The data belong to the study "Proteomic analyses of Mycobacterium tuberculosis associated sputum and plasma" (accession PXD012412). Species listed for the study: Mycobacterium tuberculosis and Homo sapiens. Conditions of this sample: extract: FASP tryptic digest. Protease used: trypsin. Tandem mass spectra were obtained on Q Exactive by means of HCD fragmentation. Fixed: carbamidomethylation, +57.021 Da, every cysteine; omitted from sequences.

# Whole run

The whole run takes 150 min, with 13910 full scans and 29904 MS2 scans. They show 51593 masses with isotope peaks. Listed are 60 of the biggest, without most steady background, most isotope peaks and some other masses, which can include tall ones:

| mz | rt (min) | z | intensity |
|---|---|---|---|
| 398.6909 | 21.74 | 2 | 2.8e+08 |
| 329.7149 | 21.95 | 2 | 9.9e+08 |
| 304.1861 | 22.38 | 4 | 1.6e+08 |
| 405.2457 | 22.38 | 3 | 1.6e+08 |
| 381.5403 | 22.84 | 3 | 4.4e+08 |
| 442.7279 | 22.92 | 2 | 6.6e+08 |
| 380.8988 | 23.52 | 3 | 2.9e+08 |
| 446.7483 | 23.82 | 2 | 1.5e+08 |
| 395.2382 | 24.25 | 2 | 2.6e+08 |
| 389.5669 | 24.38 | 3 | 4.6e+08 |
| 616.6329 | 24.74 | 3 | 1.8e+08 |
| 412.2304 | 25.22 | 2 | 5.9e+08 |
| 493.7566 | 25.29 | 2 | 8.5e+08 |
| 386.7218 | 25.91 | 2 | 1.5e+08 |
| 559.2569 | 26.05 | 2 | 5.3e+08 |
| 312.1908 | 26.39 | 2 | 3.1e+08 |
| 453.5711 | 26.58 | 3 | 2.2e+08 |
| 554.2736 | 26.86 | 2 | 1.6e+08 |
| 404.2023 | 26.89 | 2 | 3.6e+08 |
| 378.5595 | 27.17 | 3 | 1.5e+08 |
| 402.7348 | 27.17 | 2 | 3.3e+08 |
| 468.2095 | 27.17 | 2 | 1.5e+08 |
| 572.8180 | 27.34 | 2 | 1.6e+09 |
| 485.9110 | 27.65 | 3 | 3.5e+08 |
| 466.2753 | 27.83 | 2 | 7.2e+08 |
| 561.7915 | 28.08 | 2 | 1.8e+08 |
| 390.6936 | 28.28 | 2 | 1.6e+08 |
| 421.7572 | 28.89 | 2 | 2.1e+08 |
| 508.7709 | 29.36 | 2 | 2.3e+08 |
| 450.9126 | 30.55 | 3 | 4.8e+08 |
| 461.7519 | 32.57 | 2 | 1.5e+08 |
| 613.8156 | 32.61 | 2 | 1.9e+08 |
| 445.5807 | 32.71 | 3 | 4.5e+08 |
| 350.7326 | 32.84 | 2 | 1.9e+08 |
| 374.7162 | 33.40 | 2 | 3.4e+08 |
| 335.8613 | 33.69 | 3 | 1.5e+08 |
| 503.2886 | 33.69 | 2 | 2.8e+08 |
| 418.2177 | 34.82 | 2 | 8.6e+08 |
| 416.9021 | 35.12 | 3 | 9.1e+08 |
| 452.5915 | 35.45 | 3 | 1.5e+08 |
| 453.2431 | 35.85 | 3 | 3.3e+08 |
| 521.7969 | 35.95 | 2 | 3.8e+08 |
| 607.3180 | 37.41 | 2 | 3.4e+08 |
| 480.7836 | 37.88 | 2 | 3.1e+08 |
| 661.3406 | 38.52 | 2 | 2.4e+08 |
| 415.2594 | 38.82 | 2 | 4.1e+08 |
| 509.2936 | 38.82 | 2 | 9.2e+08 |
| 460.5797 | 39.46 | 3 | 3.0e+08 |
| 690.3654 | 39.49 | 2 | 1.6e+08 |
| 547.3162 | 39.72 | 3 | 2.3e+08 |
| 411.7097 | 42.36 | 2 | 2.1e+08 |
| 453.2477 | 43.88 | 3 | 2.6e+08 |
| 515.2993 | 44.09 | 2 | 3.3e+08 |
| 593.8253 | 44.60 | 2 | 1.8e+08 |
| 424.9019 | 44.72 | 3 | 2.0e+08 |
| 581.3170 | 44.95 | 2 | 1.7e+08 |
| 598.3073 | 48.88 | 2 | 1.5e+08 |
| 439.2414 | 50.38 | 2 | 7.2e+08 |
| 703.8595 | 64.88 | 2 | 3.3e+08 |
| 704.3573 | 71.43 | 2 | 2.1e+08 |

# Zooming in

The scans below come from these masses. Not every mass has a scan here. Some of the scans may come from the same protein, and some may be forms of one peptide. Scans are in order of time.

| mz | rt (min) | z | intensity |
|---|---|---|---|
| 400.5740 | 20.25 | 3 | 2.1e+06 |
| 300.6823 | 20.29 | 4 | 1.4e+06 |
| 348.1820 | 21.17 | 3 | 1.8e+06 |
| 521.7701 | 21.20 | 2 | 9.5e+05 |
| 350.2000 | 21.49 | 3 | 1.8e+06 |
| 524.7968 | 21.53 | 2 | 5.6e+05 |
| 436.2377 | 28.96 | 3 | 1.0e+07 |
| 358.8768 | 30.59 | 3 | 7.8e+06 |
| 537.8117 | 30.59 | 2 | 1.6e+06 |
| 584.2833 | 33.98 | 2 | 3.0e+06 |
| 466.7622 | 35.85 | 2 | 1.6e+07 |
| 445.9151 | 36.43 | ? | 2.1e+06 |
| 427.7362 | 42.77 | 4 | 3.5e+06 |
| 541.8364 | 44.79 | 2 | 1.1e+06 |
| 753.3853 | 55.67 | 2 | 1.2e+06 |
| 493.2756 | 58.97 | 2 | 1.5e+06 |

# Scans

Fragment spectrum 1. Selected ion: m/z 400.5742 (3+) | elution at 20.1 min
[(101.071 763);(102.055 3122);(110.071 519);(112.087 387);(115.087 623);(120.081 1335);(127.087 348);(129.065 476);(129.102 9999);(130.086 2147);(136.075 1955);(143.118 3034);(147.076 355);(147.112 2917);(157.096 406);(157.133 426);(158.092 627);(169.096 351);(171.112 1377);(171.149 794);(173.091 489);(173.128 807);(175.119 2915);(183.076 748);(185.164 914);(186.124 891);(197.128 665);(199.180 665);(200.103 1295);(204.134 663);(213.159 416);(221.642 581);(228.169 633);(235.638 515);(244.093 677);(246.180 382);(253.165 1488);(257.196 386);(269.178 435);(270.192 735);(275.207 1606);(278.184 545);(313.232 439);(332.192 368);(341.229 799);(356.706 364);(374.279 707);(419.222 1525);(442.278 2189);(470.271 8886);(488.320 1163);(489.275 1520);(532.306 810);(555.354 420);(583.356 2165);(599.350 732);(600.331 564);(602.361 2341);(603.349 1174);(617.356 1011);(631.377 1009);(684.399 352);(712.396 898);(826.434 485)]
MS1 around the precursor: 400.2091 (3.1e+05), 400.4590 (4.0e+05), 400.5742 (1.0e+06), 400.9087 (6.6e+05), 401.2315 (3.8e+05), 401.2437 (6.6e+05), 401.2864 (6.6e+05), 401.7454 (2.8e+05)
Shortlist:
  LRAEIENVKK | 99%
From: Keratin, type II cytoskeletal 2 oral (KRT76, Q01546) (or a close relative), a common contaminant
Fragment ions: 129.102 (y_1-H2O); 470.271 (b_4); 102.055 (immonium E); 147.112 (y_1); 442.278 (a_4); 583.356 (b_5); 130.086 (y_1-NH3); 275.207 (y_2); 253.165 (b_2-NH3); 488.320 (y_4); 617.356 (y_5); 712.396 (b_6); 341.229 (b_3); 270.192 (b_2); 599.350 (y_5-H2O); 374.279 (y_3); 600.331 (y_5-NH3); 235.638 (b_4^2); 826.434 (b_7); 313.232 (a_3); 112.087 (immonium R-NH3); 257.196 (y_2-H2O); 356.706 (b_6^2); 684.399 (a_6); 127.087 (b_2-NH3^2)

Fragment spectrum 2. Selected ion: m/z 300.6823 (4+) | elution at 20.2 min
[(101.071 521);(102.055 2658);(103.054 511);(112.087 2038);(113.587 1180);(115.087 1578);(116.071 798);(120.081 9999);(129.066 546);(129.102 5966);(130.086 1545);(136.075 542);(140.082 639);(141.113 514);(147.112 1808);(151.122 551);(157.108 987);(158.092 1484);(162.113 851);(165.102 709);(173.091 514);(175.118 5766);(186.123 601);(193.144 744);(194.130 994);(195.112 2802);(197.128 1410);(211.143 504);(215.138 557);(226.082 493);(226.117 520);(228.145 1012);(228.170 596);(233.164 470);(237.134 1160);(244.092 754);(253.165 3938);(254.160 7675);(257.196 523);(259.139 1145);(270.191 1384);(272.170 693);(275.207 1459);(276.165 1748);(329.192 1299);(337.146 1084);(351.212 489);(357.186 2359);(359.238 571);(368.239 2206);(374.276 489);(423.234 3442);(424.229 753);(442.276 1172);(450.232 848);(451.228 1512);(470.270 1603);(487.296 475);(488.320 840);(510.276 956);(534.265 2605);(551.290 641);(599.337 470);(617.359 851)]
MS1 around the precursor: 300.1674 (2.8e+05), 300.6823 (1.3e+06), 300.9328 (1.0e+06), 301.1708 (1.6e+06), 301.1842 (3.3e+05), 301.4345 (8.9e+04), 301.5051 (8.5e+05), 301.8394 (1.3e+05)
The same neutral mass as scan 1, at another charge and at about the same time. Recurring here: scan 1's b_2, b_4, y_1, y_2, y_3, y_4 and y_5.
Shortlist:
  LRAEIENVKK | 99%
From: Keratin, type II cytoskeletal 2 oral (KRT76, Q01546) (or a close relative), a common contaminant
Fragment ions: 129.102 (y_1-H2O); 253.165 (b_2-NH3); 102.055 (immonium E); 112.087 (immonium R-NH3); 147.112 (y_1); 470.270 (b_4); 130.086 (y_1-NH3); 275.207 (y_2); 270.191 (b_2); 442.276 (a_4); 162.113 (b_3-H2O^2); 617.359 (y_5); 488.320 (y_4); 257.196 (y_2-H2O); 374.276 (y_3)

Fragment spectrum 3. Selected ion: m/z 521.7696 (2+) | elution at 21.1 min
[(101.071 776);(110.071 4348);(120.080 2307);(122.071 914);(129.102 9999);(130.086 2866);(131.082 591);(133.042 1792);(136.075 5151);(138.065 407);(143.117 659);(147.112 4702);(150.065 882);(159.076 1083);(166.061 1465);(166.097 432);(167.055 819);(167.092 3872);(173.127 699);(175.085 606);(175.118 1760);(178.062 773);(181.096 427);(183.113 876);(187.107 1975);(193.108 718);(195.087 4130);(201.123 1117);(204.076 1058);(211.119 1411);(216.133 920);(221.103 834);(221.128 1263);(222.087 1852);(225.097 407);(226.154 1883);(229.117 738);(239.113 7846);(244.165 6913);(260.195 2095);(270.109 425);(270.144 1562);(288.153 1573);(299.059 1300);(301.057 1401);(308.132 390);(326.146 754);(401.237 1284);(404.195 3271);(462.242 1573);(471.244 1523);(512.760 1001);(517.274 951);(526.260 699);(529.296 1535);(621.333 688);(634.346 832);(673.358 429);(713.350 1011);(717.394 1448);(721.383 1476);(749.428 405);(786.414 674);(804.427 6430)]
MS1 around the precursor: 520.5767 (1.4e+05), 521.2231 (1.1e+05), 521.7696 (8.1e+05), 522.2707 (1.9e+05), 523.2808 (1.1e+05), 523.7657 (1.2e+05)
Shortlist:
  THSSLLCPK | 99%
From: Alpha-2-macroglobulin-like protein 1 (A2ML1, A8K2U0)
Fragment ions: 129.102 (y_1-H2O); 239.113 (b_2); 244.165 (y_2); 804.427 (y_7); 147.112 (y_1); 110.071 (immonium H); 404.195 (y_3); 130.086 (y_1-NH3); 226.154 (y_2-H2O); 133.042 (immonium C(cam)); 288.153 (internal SSL); 462.242 (y_8-H2O^2); 270.144 (internal SSL-H2O); 471.244 (y_8^2); 717.394 (y_6); 211.119 (a_2); 401.237 (internal SSLL); 201.123 (internal SL); 512.760 (precursor-H2O^2); 517.274 (y_4); 183.113 (internal SL-H2O); 221.103 (b_2-H2O); 326.146 (b_3); 173.127 (internal SL-CO); 526.260 (b_5); 621.333 (b_6-H2O); 786.414 (y_7-H2O); 225.097 (internal HS); 308.132 (b_3-H2O)

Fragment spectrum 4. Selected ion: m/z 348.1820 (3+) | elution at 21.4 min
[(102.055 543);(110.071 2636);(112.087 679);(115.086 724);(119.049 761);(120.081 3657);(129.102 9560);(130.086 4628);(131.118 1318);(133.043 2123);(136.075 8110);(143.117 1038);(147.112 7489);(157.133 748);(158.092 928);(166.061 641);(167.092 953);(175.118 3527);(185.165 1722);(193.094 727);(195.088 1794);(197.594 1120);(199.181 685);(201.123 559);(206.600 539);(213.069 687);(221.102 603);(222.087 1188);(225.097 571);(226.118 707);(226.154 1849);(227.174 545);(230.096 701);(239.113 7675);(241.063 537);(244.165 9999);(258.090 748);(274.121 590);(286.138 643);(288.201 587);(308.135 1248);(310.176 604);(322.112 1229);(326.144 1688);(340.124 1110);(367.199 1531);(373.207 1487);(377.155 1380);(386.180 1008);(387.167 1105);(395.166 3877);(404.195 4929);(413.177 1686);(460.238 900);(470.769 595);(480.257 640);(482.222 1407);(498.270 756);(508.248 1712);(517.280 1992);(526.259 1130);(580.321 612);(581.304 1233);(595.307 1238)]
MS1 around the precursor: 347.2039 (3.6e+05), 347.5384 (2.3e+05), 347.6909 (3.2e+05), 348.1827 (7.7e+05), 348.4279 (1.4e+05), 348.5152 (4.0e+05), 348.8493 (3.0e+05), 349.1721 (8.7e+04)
Same neutral mass as scan 3, in a different charge state and at about the same time. Shared peaks include scan 3's b_2, b_3, b_5, y_1, y_2, y_3 and y_4.
Shortlist:
  THSSLLCPK | 99%
From: Alpha-2-macroglobulin-like protein 1 (A2ML1, A8K2U0)
Fragment ions: 244.165 (y_2); 129.102 (y_1-H2O); 239.113 (b_2); 147.112 (y_1); 404.195 (y_3); 130.086 (y_1-NH3); 395.166 (b_4-H2O); 110.071 (immonium H); 133.043 (immonium C(cam)); 517.280 (y_4); 226.154 (y_2-H2O); 508.248 (b_5-H2O); 326.144 (b_3); 413.177 (b_4); 308.135 (b_3-H2O); 526.259 (b_5); 387.167 (y_3-NH3); 258.090 (internal CP); 230.096 (internal CP-CO); 199.181 (internal LL-CO); 221.102 (b_2-H2O); 274.121 (internal LC); 225.097 (internal HS); 201.123 (internal SL); 227.174 (internal LL)

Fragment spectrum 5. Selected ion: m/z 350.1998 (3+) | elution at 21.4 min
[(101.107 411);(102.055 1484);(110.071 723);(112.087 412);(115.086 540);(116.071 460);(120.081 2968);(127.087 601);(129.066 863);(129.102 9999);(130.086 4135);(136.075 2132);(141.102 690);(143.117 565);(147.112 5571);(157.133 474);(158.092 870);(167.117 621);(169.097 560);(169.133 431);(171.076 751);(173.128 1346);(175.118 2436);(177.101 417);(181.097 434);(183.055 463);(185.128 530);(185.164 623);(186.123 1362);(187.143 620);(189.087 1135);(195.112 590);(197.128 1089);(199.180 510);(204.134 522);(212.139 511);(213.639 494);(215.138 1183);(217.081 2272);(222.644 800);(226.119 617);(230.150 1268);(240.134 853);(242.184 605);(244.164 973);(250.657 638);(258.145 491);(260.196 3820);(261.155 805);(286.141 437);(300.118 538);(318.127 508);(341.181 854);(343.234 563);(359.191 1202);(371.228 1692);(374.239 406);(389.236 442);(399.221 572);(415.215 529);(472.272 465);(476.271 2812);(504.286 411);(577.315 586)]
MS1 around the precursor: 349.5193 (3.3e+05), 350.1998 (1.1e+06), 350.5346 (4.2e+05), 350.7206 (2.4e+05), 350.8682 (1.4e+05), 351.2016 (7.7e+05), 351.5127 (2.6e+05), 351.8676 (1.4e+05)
Shortlist:
  TKELTSELK | 99%
From: Neutrophil gelatinase-associated lipocalin (LCN2, P80188)
Fragment ions: 129.102 (y_1-H2O); 147.112 (y_1); 130.086 (y_1-NH3); 260.196 (y_2); 476.271 (y_4); 371.228 (y_3-H2O); 102.055 (immonium E); 230.150 (b_2); 359.191 (b_3); 341.181 (b_3-H2O); 242.184 (y_2-H2O); 577.315 (y_5); 300.118 (internal TSE-H2O); 212.139 (b_2-H2O); 318.127 (internal TSE); 472.272 (b_4); 389.236 (y_3); 101.107 (immonium K)

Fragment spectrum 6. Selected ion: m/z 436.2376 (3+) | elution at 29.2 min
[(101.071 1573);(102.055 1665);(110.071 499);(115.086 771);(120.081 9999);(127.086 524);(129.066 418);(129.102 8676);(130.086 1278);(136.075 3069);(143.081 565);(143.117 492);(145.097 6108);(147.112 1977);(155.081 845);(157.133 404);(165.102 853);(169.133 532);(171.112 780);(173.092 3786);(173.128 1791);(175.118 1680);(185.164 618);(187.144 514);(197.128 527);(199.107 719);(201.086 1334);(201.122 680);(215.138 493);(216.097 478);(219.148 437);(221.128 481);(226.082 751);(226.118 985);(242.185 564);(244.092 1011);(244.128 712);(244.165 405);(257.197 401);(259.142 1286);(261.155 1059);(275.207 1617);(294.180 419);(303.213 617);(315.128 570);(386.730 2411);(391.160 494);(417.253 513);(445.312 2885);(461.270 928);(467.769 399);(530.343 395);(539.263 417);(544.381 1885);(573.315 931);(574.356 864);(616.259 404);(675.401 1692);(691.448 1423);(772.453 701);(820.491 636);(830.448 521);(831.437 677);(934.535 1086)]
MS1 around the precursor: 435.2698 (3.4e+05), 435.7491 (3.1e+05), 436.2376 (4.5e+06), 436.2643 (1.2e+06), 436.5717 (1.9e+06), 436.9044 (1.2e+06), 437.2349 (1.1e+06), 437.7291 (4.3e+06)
Shortlist:
  TAAENEFVGLKK | 99%
From: Keratin, type II cytoskeletal 2 oral (KRT76, Q01546) (or a close relative), a common contaminant
Fragment ions: 120.081 (immonium F); 129.102 (y_1-H2O); 145.097 (a_2); 173.092 (b_2); 445.312 (y_4); 147.112 (y_1); 544.381 (y_5); 102.055 (immonium E); 275.207 (y_2); 691.448 (y_6); 201.086 (internal AE); 130.086 (y_1-NH3); 934.535 (y_8); 244.092 (internal EN); 226.118 (b_3-H2O); 155.081 (b_2-H2O); 171.112 (internal GL); 115.086 (internal AA-CO); 226.082 (internal EN-H2O); 244.128 (b_3); 820.491 (y_7); 315.128 (internal AEN); 143.081 (internal AA); 242.185 (internal LK); 391.160 (internal NEF); 143.117 (internal GL-CO); 216.097 (internal EN-CO); 616.259 (b_6); 257.197 (y_2-H2O); 467.769 (y_8^2)
Further peaks fit a co-eluting peptide: VPTISINK, 2+, precursor 436.26. Ions: 197.128 (b_2); 261.155 (y_2); 461.270 (y_4); 574.356 (y_5); 675.401 (y_6); 772.453 (y_7)

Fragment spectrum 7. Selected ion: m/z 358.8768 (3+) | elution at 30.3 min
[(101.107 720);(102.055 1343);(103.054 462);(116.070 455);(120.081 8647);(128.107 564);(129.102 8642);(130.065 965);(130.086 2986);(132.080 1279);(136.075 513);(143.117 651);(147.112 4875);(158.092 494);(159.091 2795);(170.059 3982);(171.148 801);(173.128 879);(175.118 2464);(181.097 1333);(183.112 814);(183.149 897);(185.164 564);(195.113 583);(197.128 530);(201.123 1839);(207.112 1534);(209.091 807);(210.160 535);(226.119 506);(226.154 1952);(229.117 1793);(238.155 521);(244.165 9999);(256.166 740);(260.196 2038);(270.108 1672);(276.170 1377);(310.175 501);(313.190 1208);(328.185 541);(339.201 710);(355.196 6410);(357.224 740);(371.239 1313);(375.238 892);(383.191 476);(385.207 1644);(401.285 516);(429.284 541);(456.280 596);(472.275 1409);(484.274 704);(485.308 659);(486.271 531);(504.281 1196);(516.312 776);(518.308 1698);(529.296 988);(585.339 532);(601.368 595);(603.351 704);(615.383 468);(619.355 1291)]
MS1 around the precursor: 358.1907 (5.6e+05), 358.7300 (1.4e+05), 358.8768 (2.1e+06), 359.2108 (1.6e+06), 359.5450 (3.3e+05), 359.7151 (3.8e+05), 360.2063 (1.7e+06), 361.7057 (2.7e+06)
Shortlist:
  FKVEVVEPK | 99%
From: Alpha-2-macroglobulin-like protein 1 (A2ML1, A8K2U0)
Fragment ions: 244.165 (y_2); 120.081 (immonium F); 129.102 (y_1-H2O); 355.196 (y_3-H2O); 147.112 (y_1); 130.086 (y_1-NH3); 226.154 (y_2-H2O); 472.275 (y_4); 276.170 (b_2); 102.055 (immonium E); 504.281 (b_4); 375.238 (b_3); 357.224 (b_3-H2O); 101.107 (immonium K); 603.351 (b_5); 456.280 (internal KVEV); 328.185 (internal VEV); 585.339 (b_5-H2O); 486.271 (b_4-H2O); 310.175 (internal VEV-H2O)

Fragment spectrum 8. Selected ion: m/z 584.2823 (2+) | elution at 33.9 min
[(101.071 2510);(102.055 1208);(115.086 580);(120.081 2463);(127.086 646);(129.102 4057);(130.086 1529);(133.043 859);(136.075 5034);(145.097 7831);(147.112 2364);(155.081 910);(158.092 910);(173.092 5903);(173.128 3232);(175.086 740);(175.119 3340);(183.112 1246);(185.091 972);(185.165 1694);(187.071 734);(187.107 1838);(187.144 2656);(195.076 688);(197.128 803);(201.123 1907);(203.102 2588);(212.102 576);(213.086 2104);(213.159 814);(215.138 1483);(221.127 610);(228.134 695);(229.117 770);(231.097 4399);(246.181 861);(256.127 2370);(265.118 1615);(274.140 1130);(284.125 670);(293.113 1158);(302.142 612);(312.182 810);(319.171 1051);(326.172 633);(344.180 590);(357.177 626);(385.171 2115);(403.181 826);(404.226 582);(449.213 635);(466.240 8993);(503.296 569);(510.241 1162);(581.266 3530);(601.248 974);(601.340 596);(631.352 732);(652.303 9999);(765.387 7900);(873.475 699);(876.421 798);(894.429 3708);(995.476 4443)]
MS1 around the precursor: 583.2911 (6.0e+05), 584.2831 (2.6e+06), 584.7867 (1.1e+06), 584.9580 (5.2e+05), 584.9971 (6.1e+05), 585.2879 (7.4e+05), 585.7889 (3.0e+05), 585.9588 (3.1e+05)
Shortlist:
  TATEEDVKM[Oxidation]K | 55%
From: Sterile alpha motif domain-containing protein 9 (SAMD9, Q5K651), if the peptide is right
Fragment ions: 765.387 (y_6); 145.097 (a_2); 173.092 (b_2); 995.476 (y_8); 129.102 (y_1-H2O); 894.429 (y_7); 256.127 (b_3-H2O); 147.112 (y_1); 385.171 (b_4-H2O); 130.086 (y_1-NH3); 102.055 (immonium E); 274.140 (b_3); 155.081 (b_2-H2O); 403.181 (b_4); 876.421 (y_7-H2O)

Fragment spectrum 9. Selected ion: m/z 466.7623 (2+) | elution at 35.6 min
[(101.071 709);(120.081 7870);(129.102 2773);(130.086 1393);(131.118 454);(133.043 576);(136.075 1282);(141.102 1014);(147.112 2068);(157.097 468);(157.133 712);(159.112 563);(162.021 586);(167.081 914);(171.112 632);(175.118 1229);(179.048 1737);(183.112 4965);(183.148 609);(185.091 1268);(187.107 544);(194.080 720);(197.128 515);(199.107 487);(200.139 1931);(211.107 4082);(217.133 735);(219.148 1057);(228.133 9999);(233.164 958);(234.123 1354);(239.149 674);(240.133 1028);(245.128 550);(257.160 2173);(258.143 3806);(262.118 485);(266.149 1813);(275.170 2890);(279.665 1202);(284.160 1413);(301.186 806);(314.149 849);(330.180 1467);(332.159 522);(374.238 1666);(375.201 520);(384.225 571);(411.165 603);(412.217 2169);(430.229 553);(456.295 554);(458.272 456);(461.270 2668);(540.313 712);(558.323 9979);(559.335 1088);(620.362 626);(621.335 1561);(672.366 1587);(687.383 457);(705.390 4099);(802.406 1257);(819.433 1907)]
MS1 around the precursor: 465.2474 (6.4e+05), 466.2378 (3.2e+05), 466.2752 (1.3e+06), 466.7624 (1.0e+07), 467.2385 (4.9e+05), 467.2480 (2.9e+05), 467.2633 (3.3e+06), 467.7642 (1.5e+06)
Shortlist:
  LNFPSVQK | 99%
From: Alpha-2-macroglobulin-like protein 1 (A2ML1, A8K2U0)
Fragment ions: 228.133 (b_2); 558.323 (y_5); 120.081 (immonium F); 705.390 (y_6); 211.107 (b_2-NH3); 258.143 (y_2-NH3); 275.170 (y_2); 129.102 (y_1-H2O); 461.270 (y_4); 257.160 (y_2-H2O); 412.217 (internal PSVQ); 147.112 (y_1); 200.139 (a_2); 819.433 (y_7); 266.149 (internal PSV-H2O); 374.238 (y_3); 284.160 (internal PSV); 130.086 (y_1-NH3); 234.123 (internal NF-CO); 185.091 (internal PS); 802.406 (y_7-NH3); 279.665 (y_5^2); 167.081 (internal PS-H2O); 314.149 (internal FPS-H2O); 217.133 (internal FP-CO); 540.313 (y_5-H2O); 101.071 (immonium Q); 159.112 (internal SV-CO); 245.128 (internal FP); 187.107 (internal SV); 332.159 (internal FPS); 375.201 (b_3); 262.118 (internal NF); 157.097 (internal PS-CO); 687.383 (y_6-H2O)

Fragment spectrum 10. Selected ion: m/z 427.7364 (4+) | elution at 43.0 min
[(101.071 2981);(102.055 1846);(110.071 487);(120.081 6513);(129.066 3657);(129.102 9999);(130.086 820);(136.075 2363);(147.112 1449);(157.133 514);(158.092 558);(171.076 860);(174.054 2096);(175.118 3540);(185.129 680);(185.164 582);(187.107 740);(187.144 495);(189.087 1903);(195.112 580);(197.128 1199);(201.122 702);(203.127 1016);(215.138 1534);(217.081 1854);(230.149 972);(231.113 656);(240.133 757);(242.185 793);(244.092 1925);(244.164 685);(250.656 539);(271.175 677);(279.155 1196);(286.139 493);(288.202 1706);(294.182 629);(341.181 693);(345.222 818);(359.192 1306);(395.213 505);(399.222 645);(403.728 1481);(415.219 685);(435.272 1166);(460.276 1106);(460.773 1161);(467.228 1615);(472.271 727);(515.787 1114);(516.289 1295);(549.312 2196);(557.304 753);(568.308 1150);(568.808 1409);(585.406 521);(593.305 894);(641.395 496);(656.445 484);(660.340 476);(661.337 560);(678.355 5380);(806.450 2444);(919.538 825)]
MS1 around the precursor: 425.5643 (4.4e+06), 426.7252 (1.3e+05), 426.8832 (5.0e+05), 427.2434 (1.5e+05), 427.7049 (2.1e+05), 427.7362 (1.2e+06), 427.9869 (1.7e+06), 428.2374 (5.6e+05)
Against scan 5, the neutral mass is about 659.34 Da heavier. Recurring here: scan 5's b_2, b_3 and b_4. Shifted by that mass: that scan's y_1 to 806.450 (y_6 here), y_2 to 919.538 (y_7 here).
Shortlist:
  TKELTSELKENFIR | 99%
From: Neutrophil gelatinase-associated lipocalin (LCN2, P80188)
Fragment ions: 120.081 (immonium F); 678.355 (y_5); 175.118 (y_1); 806.450 (y_6); 549.312 (y_4); 102.055 (immonium E); 288.202 (y_2); 403.728 (y_6^2); 568.808 (y_9^2 13C); 359.192 (b_3); 516.289 (b_9^2 13C); 435.272 (y_3); 568.308 (y_9^2); 515.787 (b_9^2); 460.276 (y_7^2); 230.149 (b_2); 919.538 (y_7); 472.271 (b_4); 341.181 (b_3-H2O); 271.175 (y_2-NH3); 158.092 (y_1-NH3); 395.213 (y_6-NH3^2); 660.340 (y_5-H2O)

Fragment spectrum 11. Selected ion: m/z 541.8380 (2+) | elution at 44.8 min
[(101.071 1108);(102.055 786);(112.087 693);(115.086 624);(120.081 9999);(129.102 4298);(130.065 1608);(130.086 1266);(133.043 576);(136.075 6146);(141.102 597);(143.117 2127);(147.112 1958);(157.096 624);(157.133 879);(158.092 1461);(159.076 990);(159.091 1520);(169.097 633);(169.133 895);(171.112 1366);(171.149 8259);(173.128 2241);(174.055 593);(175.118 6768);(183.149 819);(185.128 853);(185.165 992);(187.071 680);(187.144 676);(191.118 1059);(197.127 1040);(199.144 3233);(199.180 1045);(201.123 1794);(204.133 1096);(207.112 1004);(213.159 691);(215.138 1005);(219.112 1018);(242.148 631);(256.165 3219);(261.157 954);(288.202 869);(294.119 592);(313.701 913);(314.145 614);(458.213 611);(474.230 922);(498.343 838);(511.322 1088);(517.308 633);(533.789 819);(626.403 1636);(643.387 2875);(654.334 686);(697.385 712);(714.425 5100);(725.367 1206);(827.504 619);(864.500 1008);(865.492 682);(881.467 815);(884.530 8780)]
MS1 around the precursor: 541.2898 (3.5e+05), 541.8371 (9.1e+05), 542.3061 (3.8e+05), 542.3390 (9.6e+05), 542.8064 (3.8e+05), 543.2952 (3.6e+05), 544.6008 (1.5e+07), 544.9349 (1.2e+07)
Shortlist:
  VVGLAGNAILR | 99%
From: Neutrophil gelatinase-associated lipocalin (LCN2, P80188)
Fragment ions: 884.530 (y_9); 171.149 (a_2); 175.118 (y_1); 714.425 (y_7); 199.144 (b_2); 256.165 (b_3); 643.387 (y_6); 158.092 (y_1-NH3); 288.202 (y_2); 112.087 (immonium R-NH3); 242.148 (internal GLA); 827.504 (y_8); 314.145 (internal AGNA)

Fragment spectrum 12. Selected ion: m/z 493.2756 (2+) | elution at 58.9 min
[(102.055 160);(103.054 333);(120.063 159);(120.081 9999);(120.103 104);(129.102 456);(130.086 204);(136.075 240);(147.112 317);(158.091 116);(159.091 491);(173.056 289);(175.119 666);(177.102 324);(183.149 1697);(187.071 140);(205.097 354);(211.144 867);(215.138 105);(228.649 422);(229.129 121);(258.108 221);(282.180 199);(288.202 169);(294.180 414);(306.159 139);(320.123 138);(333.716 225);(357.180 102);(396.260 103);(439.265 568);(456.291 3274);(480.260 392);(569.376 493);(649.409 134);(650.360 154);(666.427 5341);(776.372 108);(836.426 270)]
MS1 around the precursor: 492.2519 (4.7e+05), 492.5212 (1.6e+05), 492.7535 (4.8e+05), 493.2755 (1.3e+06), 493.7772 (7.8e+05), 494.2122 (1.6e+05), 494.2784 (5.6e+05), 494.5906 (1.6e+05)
Shortlist:
  N[Deamidated]GFPLPLAR | 98%
From: Lactoperoxidase (LPO, P22079)
Fragment ions: 120.081 (immonium F); 666.427 (y_6); 456.291 (y_4); 183.149 (internal PL-CO); 211.144 (internal PL); 175.119 (y_1); 439.265 (y_4-NH3); 569.376 (y_5); 228.649 (y_4^2); 205.097 (internal GF); 177.102 (internal GF-CO); 173.056 (b_2); 333.716 (y_6^2); 282.180 (internal PLA); 320.123 (b_3); 229.129 (y_2-NH3); 158.091 (y_1-NH3)

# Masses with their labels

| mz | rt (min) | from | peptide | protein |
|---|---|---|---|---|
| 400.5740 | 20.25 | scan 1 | LRAEIENVKK | KRT76 (or a close relative), a contaminant |
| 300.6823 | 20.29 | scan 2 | LRAEIENVKK | KRT76 (or a close relative), a contaminant |
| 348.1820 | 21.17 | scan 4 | THSSLLCPK | A2ML1 |
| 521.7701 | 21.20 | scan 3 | THSSLLCPK | A2ML1 |
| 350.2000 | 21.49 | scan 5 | TKELTSELK | LCN2 |
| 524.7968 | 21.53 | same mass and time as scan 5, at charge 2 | TKELTSELK | LCN2 |
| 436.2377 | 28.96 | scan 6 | TAAENEFVGLKK | KRT76 (or a close relative), a contaminant |
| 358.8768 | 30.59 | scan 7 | FKVEVVEPK | A2ML1 |
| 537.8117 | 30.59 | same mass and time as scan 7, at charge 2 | FKVEVVEPK | A2ML1 |
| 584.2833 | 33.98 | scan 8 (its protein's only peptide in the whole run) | TATEEDVKM[Oxidation]K (uncertain) | SAMD9, if the peptide is right (rests on one peptide) |
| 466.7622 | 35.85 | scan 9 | LNFPSVQK | A2ML1 |
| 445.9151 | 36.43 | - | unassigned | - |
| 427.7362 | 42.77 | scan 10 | TKELTSELKENFIR | LCN2 |
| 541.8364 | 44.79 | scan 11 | VVGLAGNAILR | LCN2 |
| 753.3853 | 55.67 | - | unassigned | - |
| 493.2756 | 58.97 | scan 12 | N[Deamidated]GFPLPLAR | LPO |

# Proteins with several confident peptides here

- Scans 1, 2 and 6: 2 peptides of Keratin, type II cytoskeletal 2 oral (KRT76, Q01546), a common contaminant. These scans cover residues 281-292 and 411-420 of its 638 residues.
- Scans 3, 4, 7 and 9: 3 peptides of Alpha-2-macroglobulin-like protein 1 (A2ML1, A8K2U0). These scans cover residues 31-38, 219-227 and 913-921 of its 1454 residues.
- Scans 5, 10 and 11: 3 peptides of Neutrophil gelatinase-associated lipocalin (LCN2, P80188). These scans cover residues 53-63 and 161-174 of its 198 residues.